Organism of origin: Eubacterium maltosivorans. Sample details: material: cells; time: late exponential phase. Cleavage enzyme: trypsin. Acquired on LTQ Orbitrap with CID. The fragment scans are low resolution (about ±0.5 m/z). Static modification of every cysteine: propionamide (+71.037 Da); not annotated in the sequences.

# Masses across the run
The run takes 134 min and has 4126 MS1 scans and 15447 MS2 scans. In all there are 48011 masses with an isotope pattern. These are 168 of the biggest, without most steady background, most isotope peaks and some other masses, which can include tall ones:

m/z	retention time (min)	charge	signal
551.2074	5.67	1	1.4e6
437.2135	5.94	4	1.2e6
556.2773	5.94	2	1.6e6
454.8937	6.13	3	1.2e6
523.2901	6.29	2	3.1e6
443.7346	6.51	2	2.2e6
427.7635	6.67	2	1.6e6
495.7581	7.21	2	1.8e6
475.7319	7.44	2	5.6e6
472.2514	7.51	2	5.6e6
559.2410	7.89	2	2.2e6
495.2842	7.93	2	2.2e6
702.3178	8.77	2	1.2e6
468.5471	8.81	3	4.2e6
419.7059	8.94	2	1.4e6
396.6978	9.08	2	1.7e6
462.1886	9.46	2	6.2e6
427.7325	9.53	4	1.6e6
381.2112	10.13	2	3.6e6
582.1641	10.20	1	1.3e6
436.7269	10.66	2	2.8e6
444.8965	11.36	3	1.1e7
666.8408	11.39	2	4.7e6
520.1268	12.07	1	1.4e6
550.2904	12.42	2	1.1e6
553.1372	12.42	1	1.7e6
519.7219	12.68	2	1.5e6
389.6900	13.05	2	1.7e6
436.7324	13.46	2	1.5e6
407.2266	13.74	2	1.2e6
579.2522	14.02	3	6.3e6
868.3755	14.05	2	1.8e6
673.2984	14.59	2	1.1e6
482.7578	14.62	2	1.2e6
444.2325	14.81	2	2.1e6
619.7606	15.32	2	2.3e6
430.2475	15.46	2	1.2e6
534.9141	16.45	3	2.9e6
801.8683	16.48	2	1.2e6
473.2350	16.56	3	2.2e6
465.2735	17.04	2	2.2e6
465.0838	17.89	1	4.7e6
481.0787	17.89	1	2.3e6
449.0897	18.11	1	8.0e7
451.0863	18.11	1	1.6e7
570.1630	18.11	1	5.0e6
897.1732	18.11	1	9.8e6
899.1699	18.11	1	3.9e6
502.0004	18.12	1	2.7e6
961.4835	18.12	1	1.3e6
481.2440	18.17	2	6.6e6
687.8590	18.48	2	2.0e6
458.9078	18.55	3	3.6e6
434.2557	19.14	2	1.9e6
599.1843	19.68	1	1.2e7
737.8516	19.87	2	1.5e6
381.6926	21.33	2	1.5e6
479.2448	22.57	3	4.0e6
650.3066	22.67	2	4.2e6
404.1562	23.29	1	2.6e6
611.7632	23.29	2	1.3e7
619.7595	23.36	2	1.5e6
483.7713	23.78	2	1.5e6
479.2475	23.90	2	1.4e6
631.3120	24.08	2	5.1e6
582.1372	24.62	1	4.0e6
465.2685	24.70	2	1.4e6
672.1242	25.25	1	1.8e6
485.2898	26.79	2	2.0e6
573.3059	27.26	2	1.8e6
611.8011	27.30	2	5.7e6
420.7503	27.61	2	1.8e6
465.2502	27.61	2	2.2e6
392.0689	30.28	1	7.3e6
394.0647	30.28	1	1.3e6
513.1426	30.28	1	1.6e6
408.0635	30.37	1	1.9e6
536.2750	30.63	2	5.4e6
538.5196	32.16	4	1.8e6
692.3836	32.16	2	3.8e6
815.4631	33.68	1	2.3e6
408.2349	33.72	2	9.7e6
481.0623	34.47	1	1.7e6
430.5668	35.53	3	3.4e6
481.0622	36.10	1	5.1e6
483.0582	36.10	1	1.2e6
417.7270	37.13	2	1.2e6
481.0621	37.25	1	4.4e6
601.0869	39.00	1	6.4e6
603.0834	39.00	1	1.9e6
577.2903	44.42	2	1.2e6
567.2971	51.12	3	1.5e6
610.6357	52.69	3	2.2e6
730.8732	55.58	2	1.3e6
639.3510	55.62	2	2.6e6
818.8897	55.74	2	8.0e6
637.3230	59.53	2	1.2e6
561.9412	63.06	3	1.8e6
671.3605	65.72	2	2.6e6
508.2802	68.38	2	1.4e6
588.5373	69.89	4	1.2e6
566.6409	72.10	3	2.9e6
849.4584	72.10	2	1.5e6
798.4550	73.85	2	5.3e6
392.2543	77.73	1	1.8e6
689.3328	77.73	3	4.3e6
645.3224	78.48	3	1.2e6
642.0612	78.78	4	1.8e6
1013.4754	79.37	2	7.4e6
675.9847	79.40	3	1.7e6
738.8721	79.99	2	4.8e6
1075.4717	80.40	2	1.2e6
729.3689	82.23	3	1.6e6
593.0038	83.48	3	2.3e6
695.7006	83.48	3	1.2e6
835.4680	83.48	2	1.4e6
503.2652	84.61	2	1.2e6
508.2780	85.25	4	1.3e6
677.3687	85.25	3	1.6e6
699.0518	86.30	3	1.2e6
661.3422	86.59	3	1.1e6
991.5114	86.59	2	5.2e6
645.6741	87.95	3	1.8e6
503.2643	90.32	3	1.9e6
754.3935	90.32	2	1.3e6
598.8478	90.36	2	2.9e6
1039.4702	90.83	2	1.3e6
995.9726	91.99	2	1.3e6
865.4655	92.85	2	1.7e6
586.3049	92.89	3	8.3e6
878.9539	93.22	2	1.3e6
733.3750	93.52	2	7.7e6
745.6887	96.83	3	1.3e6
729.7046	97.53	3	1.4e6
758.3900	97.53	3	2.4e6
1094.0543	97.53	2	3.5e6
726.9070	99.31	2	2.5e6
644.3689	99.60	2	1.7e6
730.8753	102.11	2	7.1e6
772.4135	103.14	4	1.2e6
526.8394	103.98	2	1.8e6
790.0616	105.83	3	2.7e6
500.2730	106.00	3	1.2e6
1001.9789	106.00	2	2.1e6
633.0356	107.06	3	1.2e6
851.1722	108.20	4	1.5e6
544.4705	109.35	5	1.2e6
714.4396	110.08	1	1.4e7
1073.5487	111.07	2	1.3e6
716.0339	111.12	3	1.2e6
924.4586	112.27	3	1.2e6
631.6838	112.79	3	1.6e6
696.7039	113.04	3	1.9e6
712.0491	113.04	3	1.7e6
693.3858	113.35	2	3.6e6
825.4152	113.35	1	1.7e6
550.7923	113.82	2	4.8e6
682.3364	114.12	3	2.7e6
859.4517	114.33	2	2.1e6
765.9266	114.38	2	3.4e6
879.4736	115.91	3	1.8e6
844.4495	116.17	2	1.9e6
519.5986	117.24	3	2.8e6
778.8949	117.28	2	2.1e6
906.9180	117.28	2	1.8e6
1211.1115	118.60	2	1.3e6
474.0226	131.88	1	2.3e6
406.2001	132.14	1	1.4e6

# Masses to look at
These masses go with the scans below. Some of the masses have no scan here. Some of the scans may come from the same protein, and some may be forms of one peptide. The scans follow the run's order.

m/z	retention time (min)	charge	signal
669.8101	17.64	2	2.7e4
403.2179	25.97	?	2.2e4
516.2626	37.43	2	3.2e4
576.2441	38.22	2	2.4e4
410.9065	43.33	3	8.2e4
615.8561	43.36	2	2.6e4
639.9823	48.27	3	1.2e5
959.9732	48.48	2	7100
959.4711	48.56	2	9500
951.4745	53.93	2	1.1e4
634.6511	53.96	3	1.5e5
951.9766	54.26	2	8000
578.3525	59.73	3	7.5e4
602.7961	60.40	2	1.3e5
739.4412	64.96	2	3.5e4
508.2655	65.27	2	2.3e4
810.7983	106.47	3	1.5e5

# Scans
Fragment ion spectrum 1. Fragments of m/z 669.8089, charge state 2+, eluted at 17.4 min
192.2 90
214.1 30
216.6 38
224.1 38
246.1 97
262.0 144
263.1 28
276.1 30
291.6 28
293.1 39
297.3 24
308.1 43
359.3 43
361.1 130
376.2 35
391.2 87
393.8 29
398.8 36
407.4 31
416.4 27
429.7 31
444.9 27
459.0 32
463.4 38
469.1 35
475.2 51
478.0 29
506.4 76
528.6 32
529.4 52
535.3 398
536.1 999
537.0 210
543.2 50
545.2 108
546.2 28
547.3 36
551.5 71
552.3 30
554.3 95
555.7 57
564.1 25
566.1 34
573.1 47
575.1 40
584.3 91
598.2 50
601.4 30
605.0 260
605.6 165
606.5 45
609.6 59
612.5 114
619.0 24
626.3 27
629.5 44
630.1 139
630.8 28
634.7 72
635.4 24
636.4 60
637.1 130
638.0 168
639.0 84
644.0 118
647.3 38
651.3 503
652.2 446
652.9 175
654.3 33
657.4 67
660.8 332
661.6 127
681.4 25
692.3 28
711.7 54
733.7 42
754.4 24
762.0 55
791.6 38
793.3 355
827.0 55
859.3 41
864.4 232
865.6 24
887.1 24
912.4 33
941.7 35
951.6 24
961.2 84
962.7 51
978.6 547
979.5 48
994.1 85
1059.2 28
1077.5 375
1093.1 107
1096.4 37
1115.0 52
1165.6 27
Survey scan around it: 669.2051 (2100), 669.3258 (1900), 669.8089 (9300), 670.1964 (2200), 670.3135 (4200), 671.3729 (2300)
Interpretation: NM[+15.9949]VNATM[+15.9949]EGLAR
How sure: secure, 99%
Source protein: Small ribosomal subunit protein uS5 (rpsE, A0A4P9CAI4)
Explained peaks: y2 (246.1), y5 (545.2), y6 (692.3), y7 (793.3), y8 (864.4), y9 (978.6), y10 (1077.5), b2 (262.0), b3 (361.1), b4 (475.2), b6 (647.3), b6-NH3 (630.1), precursor-H2O^2 (660.8), y9 13C (979.5)

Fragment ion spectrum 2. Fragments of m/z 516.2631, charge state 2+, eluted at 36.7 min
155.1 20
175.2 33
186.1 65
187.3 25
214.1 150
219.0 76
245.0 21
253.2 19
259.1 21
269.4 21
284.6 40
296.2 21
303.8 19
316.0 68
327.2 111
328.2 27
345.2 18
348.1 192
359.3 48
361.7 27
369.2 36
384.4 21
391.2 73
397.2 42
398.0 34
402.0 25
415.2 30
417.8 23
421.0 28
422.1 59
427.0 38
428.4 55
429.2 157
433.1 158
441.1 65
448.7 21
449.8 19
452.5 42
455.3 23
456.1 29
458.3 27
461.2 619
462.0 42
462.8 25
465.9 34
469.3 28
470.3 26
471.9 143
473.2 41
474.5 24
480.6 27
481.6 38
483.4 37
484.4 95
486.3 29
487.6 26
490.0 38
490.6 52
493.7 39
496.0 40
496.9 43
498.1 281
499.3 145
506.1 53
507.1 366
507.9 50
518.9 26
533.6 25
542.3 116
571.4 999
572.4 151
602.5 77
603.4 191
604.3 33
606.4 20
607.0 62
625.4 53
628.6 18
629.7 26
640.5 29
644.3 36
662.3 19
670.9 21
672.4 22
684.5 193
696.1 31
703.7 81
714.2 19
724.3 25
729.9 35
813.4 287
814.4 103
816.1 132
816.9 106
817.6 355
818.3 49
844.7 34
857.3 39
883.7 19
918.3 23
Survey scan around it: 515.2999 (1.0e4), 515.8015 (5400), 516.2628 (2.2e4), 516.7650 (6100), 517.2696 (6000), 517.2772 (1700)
Interpretation: AM[+15.9949]EIPDAIR
How sure: secure, 99%
Source protein: Small ribosomal subunit protein uS5 (rpsE, A0A4P9CAI4)
Explained peaks: y1 (175.2), y3 (359.3), y5 (571.4), y6 (684.5), y7 (813.4), b2 (219.0), b3 (348.1), b4 (461.2), b8 (857.3), y8-H2O^2 (471.9), precursor-H2O^2 (507.1), b4 13C (462.0), y5 13C (572.4), y7 13C (814.4)

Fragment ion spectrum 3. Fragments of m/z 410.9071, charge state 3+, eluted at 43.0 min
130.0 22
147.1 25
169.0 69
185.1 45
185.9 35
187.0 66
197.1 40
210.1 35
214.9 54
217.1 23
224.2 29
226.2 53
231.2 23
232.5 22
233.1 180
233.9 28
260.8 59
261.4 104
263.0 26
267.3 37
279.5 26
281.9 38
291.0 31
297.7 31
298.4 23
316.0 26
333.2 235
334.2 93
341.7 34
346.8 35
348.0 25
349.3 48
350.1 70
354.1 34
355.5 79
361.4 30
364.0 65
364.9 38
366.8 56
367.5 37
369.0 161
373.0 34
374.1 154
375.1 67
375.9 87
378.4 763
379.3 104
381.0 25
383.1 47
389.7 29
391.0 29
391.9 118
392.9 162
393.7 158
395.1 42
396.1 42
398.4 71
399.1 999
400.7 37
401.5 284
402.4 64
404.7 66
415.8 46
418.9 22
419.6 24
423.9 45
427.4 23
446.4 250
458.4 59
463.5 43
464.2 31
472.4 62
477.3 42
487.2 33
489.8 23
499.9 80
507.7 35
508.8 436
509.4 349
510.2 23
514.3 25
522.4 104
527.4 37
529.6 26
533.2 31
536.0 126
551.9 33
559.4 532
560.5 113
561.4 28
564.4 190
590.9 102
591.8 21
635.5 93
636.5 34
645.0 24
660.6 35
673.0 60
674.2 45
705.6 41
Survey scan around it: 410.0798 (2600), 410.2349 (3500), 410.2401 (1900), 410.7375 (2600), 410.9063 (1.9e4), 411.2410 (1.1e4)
Interpretation: LTTLEEVAAKR
How sure: secure, 98%
Source protein: Small ribosomal subunit protein uS5 (rpsE, A0A4P9CAI4)
Explained peaks: y3 (374.1), y9^2 (508.8), y10^2 (559.4), y7-H2O^2 (392.9)

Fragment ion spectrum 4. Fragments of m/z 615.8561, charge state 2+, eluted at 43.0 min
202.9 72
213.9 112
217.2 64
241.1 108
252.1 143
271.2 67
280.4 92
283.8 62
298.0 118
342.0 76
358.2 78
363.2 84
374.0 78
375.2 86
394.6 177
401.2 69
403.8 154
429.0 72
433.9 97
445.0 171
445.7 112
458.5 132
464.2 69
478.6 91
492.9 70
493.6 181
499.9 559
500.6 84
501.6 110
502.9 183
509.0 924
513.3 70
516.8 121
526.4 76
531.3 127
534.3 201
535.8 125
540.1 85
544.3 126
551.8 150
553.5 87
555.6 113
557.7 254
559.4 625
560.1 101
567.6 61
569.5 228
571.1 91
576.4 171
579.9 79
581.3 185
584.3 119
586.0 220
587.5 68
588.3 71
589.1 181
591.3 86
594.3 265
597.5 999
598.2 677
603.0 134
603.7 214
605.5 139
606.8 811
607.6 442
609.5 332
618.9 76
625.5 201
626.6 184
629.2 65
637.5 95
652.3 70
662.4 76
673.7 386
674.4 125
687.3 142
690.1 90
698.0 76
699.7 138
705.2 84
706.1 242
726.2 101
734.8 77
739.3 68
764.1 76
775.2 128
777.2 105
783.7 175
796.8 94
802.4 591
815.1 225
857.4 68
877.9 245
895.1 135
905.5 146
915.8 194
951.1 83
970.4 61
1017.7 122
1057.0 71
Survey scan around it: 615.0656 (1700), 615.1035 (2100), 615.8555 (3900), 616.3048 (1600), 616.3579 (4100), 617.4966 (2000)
Interpretation: LTTLEEVAAKR
How sure: secure, 99%
Source protein: Small ribosomal subunit protein uS5 (rpsE, A0A4P9CAI4)
Explained peaks: y4 (445.7), y5 (544.3), y6 (673.7), y7 (802.4), y8 (915.8), y8^2 (458.5), y9^2 (509.0), y10^2 (559.4), precursor-H2O^2 (606.8)

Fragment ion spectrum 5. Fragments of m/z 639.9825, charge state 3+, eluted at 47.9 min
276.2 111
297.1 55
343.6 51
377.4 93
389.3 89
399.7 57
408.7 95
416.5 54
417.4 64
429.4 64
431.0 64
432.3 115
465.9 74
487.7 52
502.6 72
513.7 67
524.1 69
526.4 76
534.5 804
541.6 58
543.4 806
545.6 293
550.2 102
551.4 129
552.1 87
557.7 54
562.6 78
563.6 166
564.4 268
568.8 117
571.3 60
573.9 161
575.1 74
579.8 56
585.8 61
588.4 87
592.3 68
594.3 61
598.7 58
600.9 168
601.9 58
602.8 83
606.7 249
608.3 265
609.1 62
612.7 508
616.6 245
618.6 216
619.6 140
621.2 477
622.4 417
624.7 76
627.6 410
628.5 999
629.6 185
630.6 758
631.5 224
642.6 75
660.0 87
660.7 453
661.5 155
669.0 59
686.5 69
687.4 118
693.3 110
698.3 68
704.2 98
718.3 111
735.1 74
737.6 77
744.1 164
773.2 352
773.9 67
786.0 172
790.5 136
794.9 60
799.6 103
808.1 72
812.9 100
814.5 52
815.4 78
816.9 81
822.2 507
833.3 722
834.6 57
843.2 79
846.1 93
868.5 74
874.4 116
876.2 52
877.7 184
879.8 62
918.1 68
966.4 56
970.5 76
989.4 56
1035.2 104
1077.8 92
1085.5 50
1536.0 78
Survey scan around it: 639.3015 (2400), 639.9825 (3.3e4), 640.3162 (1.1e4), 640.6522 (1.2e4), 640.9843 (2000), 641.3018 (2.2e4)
Interpretation: M[+15.9949]QSNKIDPNTLDLQER
How sure: secure, 99%
Source protein: Small ribosomal subunit protein uS5 (rpsE, A0A4P9CAI4)
Explained peaks: y3 (432.3), y4 (545.6), y5 (660.7), y6 (773.2), y7 (874.4), y9^2 (543.4), y10^2 (600.9), y14^2 (822.2), b2 (276.2), b6 (718.3), b7 (833.3), b7^2 (417.4), b8^2 (465.9), b12^2 (687.4), b13^2 (744.1), b14^2 (808.1), y9-H2O^2 (534.5), b5-NH3 (588.4), b7-H2O (815.4), b10-H2O^2 (564.4), b11-H2O^2 (621.2)

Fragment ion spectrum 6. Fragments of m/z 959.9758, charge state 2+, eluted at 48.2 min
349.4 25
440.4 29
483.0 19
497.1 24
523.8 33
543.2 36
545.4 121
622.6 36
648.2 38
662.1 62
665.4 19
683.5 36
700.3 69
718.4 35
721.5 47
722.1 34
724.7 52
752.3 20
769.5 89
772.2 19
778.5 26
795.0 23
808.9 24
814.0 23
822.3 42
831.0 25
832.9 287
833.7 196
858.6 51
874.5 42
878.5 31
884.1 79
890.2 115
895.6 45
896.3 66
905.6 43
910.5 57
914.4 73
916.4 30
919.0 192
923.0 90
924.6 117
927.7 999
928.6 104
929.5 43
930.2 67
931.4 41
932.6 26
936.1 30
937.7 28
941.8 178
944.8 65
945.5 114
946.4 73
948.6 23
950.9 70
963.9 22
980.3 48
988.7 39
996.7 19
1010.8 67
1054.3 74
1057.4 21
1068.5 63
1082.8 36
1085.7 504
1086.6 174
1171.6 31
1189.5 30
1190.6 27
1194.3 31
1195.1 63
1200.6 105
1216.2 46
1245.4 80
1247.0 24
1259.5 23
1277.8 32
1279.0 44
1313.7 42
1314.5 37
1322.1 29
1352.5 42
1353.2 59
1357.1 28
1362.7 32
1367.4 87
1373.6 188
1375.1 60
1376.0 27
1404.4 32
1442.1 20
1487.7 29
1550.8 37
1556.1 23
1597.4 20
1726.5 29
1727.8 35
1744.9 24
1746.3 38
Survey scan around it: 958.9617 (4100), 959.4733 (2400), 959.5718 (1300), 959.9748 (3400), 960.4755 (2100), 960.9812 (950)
Interpretation: M[+15.9949]QSNKIDPNTLDLQER at M+1
How sure: secure, 99%
Source protein: Small ribosomal subunit protein uS5 (rpsE, A0A4P9CAI4)
Explained peaks: y4 (545.4), y7 (874.5), y9 (1085.7), y10 (1200.6), y11 (1313.7), b6 (718.4), b12 (1373.6), y9-NH3 (1068.5), y13-H2O^2 (769.5), b6-H2O (700.3), y9 13C (1086.6), y11 13C (1314.5)

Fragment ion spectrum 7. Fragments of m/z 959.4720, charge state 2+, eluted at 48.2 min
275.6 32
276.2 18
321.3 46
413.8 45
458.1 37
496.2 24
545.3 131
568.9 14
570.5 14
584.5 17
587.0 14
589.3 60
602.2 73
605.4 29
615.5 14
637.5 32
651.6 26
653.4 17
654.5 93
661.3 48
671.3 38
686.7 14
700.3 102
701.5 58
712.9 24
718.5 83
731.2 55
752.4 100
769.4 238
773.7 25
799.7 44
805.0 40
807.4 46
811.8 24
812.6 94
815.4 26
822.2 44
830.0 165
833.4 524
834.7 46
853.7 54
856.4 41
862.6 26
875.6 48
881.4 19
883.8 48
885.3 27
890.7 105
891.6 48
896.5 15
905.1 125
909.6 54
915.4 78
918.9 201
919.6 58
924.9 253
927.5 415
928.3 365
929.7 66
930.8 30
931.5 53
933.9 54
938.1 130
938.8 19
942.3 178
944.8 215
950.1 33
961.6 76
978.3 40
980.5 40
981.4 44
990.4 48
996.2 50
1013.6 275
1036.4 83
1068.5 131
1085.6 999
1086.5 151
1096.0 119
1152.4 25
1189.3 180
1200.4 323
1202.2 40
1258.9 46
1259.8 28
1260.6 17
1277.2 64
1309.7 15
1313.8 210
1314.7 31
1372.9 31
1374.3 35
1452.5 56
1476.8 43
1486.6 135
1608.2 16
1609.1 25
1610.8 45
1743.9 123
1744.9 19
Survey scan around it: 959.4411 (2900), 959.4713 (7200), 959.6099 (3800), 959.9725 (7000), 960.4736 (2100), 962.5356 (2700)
Same neutral mass as scan 5, in a different charge state and at about the same time. Recurring here: that scan's b2, b6, b7 and y4.
Interpretation: M[+15.9949]QSNKIDPNTLDLQER
How sure: secure, 99%
Source protein: Small ribosomal subunit protein uS5 (rpsE, A0A4P9CAI4)
Explained peaks: y4 (545.3), y9 (1085.6), y10 (1200.4), y11 (1313.8), b2 (276.2), b5 (605.4), b6 (718.5), b7 (833.4), b13 (1486.6), b15 (1743.9), y7-H2O (856.4), y9-NH3 (1068.5), y13-H2O^2 (769.4), b6-H2O (700.3), b7-H2O (815.4), y9 13C (1086.5), y11 13C (1314.7), b15 13C (1744.9)

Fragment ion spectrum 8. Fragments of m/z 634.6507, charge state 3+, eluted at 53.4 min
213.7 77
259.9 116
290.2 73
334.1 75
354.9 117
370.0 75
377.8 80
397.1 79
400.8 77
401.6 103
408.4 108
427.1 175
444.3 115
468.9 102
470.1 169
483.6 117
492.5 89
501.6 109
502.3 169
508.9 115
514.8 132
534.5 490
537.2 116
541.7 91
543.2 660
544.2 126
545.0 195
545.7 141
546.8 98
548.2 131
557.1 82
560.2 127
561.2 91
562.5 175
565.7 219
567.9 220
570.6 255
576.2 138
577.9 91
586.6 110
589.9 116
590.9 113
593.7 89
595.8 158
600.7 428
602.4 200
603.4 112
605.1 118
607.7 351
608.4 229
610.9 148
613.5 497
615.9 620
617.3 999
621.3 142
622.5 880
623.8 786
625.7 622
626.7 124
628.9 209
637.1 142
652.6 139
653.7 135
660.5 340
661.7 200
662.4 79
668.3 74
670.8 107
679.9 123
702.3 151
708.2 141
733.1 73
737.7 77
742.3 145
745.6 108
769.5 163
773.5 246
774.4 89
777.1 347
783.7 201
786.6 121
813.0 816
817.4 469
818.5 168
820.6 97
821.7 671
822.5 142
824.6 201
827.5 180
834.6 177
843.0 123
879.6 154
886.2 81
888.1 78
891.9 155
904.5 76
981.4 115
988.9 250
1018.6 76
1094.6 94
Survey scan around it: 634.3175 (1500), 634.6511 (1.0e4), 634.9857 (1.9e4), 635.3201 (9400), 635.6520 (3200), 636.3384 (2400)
Relative to scan 5, this peptide measures about 16.00 Da lighter. The peaks in common include that scan's y5, y6, y9^2 and y10^2. Shifted by that mass: scan 5's b6 to 702.3, b7 to 817.4.
Interpretation: MQSNKIDPNTLDLQER
How sure: secure, 99%
Source protein: Small ribosomal subunit protein uS5 (rpsE, A0A4P9CAI4)
Explained peaks: y5 (660.5), y6 (773.5), y9^2 (543.2), y10^2 (600.7), y15^2 (886.2), b6 (702.3), b7 (817.4), b9^2 (514.8), b4-NH3 (444.3), precursor-H2O^3 (628.9), y6 13C (774.4), b7 13C (818.5)

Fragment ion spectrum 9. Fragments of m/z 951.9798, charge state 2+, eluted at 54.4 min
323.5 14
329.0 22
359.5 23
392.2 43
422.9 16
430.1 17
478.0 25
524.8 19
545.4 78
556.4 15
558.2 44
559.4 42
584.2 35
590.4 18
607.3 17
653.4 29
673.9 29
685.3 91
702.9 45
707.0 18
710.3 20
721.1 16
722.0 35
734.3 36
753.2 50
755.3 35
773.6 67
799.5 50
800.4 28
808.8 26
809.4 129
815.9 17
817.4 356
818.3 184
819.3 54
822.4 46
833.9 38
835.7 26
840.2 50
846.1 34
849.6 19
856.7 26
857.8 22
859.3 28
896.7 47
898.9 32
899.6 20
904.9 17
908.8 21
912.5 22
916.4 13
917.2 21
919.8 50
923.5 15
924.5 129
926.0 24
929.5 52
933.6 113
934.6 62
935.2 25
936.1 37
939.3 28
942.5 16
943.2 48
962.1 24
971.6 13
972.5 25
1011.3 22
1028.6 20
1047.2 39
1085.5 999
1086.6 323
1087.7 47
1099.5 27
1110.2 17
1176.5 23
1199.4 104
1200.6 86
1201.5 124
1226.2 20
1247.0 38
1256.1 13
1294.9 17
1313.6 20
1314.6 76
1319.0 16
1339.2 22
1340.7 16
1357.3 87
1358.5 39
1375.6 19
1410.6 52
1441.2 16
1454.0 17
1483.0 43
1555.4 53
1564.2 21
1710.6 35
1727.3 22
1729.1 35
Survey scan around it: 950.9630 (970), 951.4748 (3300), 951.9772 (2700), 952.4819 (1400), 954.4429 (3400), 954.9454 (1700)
Interpretation: MQSN[+0.9840]KIDPNTLDLQER
How sure: uncertain, 40%
Could also be: MQSNKIDPN[+0.9840]TLDLQER [outside chance, 25%]; MQSNKIDPNTLDLQER at M+1 [outside chance, 20%]
Source protein: Small ribosomal subunit protein uS5 (rpsE, A0A4P9CAI4)
Explained peaks under the best match: y4 (545.4), y6 (773.6), y9 (1085.5), y11 (1313.6), y14^2 (822.4), b12 (1358.5), b6-H2O (685.3), y9 13C (1086.6)

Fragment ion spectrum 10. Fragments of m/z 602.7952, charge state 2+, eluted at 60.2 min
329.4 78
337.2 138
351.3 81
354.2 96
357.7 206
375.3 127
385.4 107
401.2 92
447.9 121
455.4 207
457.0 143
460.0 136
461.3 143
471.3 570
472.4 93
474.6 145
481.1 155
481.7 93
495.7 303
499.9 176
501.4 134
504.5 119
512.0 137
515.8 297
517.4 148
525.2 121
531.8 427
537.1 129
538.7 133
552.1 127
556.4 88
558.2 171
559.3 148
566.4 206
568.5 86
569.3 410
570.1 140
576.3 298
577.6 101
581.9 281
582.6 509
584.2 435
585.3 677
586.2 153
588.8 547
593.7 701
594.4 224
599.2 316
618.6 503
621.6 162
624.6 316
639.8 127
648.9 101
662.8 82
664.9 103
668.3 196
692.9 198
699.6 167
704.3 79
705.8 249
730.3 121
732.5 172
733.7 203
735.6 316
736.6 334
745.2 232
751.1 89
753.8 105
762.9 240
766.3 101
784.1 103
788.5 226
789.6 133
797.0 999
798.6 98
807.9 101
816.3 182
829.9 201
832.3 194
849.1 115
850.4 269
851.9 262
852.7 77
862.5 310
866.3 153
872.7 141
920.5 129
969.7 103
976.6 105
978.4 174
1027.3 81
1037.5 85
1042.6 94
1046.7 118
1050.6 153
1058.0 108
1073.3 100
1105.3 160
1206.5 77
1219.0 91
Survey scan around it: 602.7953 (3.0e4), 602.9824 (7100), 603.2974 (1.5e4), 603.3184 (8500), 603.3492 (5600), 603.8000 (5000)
Interpretation: MAGRGNKNNDK
How sure: uncertain, 60%
Source protein: Lysozyme family protein (CPZ25_000095, A0A4V1GMK2), if the peptide is right
Explained peaks: y5 (618.6), y6 (732.5), b6-H2O (569.3), precursor-H2O^2 (593.7)

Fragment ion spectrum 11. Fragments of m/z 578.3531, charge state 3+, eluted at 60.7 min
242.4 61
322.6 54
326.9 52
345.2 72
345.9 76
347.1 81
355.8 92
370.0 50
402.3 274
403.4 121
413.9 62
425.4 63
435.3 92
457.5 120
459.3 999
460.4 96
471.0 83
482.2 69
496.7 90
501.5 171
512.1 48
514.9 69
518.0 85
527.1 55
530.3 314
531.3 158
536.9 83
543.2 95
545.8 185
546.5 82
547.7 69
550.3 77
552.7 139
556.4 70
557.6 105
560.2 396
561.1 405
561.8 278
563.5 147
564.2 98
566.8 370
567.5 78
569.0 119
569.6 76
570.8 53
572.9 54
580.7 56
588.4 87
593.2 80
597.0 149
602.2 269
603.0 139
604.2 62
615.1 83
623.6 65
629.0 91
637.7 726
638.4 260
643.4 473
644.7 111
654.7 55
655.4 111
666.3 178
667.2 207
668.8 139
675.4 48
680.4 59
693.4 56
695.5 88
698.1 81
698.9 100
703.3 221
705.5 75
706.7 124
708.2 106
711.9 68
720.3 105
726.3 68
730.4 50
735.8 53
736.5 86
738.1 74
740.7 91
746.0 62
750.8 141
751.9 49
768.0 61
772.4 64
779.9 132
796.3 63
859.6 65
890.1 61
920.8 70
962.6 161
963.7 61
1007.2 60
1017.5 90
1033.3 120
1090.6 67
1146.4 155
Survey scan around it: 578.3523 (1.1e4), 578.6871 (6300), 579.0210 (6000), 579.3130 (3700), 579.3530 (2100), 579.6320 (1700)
Interpretation: VLLKPAGPGTGVIAGGAVR
How sure: secure, 99%
Source protein: Small ribosomal subunit protein uS5 (rpsE, A0A4P9CAI4)
Explained peaks: y3 (345.2), y4 (402.3), y5 (459.3), y6 (530.3), y7 (643.4), y13^2 (556.4), b11^2 (496.7), b12 (1090.6), b14^2 (637.7), b18^2 (779.9), b12^2 or y18^3 (545.8), y5 13C (460.4)

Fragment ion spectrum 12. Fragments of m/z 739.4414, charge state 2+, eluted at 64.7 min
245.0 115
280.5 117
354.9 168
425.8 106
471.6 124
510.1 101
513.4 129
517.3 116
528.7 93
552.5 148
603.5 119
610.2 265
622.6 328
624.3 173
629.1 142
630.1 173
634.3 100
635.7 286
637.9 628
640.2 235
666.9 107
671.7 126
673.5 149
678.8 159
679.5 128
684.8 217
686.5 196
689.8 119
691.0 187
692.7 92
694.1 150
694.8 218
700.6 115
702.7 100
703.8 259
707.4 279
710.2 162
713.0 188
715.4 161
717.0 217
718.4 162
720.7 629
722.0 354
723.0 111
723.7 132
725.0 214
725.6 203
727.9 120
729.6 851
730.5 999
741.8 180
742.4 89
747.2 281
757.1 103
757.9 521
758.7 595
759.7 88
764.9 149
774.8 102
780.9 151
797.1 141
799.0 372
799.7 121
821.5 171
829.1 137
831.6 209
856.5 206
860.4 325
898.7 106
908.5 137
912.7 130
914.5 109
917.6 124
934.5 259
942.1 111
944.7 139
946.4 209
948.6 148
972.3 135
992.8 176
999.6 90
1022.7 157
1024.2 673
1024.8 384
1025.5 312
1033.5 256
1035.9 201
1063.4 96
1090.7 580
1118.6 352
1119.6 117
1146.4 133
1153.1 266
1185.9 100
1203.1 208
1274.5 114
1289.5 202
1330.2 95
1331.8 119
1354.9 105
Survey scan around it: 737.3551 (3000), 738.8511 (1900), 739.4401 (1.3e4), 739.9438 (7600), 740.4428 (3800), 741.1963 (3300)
Interpretation: VLLKPAGPGTGVIAGGA
How sure: secure, 99%
Source protein: Small ribosomal subunit protein uS5 (rpsE, A0A4P9CAI4)
Explained peaks: y11 (856.5), y13 (1024.8), b6 (622.6), b10 (934.5), b12 (1090.7), b14^2 (637.9), b15 (1331.8), b10-NH3 (917.6), precursor-H2O^2 (730.5)

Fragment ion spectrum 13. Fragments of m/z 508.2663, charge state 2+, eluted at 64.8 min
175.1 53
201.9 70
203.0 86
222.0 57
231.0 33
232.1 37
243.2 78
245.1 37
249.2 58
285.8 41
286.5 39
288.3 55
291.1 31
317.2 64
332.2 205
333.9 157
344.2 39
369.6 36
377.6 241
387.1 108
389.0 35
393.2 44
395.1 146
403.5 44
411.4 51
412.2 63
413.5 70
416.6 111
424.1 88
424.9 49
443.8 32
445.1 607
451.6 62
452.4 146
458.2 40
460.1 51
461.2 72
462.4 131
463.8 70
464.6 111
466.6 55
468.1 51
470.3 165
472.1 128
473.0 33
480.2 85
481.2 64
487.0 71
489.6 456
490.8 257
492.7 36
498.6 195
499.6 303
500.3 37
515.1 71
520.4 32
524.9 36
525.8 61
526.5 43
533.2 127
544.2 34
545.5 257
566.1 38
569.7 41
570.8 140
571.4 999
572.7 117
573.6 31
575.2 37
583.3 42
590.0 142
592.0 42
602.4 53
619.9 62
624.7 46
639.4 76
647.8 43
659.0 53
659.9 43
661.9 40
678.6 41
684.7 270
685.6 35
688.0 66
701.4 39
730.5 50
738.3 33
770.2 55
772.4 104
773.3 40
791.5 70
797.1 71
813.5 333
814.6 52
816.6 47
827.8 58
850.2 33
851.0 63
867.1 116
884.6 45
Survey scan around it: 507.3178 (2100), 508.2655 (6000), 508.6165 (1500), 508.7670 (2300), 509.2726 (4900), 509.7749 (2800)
Relative to scan 2, the neutral mass is about 15.99 Da lighter. The peaks in common include scan 2's y5 and y7. Moved by the same mass: that scan's b2 to 203.0, b3 to 332.2, b4 to 445.1.
Interpretation: AMEIPDAIR
How sure: secure, 99%
Source protein: Small ribosomal subunit protein uS5 (rpsE, A0A4P9CAI4)
Explained peaks: y2 (288.3), y5 (571.4), y7 (813.5), b2 (203.0), b3 (332.2), b4 (445.1), y6-H2O^2 (333.9), precursor-H2O^2 (499.6), y7 13C (814.6)

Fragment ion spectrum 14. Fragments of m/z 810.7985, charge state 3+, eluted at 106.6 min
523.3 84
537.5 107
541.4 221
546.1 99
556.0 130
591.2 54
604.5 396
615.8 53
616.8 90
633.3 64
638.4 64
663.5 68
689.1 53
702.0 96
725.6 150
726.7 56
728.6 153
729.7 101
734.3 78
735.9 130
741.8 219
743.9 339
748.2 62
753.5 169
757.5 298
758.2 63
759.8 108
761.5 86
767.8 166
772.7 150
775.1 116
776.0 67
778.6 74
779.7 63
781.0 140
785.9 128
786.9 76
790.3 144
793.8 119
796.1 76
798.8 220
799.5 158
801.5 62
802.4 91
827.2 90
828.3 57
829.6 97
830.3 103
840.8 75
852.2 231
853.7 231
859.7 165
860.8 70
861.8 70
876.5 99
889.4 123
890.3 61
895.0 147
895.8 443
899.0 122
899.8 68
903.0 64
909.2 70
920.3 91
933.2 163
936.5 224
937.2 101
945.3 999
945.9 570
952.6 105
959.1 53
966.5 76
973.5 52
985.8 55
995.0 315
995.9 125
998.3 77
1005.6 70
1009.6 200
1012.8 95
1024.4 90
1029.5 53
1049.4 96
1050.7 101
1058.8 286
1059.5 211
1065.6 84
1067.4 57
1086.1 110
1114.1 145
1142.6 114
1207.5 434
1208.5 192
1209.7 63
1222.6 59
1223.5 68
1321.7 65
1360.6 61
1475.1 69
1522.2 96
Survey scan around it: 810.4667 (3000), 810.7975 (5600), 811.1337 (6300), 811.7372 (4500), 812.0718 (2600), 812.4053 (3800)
Interpretation: SLIKVPLVGTTIPHLVQGEDGAGK at M+1
How sure: secure, 99%
Source protein: Small ribosomal subunit protein uS5 (rpsE, A0A4P9CAI4)
Explained peaks: y7 (633.3), y8 (761.5), y10 (973.5), y12 (1207.5), y12^2 (604.5), y16^2 (790.3), y19^2 (945.3), y20^2 (995.0), y21^2 (1058.8), y22^3 (743.9), b5 (541.4), b6 (638.4), b12 (1222.6), b15^2 (785.9), b17^2 (899.0), b22^2 (1114.1), b5-H2O (523.3), y12 13C (1208.5)

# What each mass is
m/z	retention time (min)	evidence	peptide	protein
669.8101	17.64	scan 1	NM[+15.9949]VNATM[+15.9949]EGLAR	rpsE
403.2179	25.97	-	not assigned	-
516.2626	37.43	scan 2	AM[+15.9949]EIPDAIR	rpsE
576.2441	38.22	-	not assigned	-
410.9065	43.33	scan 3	LTTLEEVAAKR	rpsE
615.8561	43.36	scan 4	LTTLEEVAAKR	rpsE
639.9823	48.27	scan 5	M[+15.9949]QSNKIDPNTLDLQER	rpsE
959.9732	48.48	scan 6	M[+15.9949]QSNKIDPNTLDLQER at M+1	rpsE
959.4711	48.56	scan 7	M[+15.9949]QSNKIDPNTLDLQER	rpsE
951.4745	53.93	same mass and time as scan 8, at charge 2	MQSNKIDPNTLDLQER	rpsE
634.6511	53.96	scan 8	MQSNKIDPNTLDLQER	rpsE
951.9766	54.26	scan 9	MQSN[+0.9840]KIDPNTLDLQER (uncertain)	rpsE
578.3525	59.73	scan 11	VLLKPAGPGTGVIAGGAVR	rpsE
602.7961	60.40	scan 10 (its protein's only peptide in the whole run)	MAGRGNKNNDK (uncertain)	Lysozyme family protein (A0A4V1GMK2), if the peptide is right (rests on one peptide)
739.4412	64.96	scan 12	VLLKPAGPGTGVIAGGA	rpsE
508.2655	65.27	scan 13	AMEIPDAIR	rpsE
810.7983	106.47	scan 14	SLIKVPLVGTTIPHLVQGEDGAGK at M+1	rpsE

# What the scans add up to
- Scans 1, 2, 3, 4, 5, 6, 7, 8, 9, 11, 12, 13 and 14: 7 peptides of Small ribosomal subunit protein uS5 (rpsE, A0A4P9CAI4). These scans cover residues 1-16, 55-63, 72-114 and 137-159 of its 168 residues.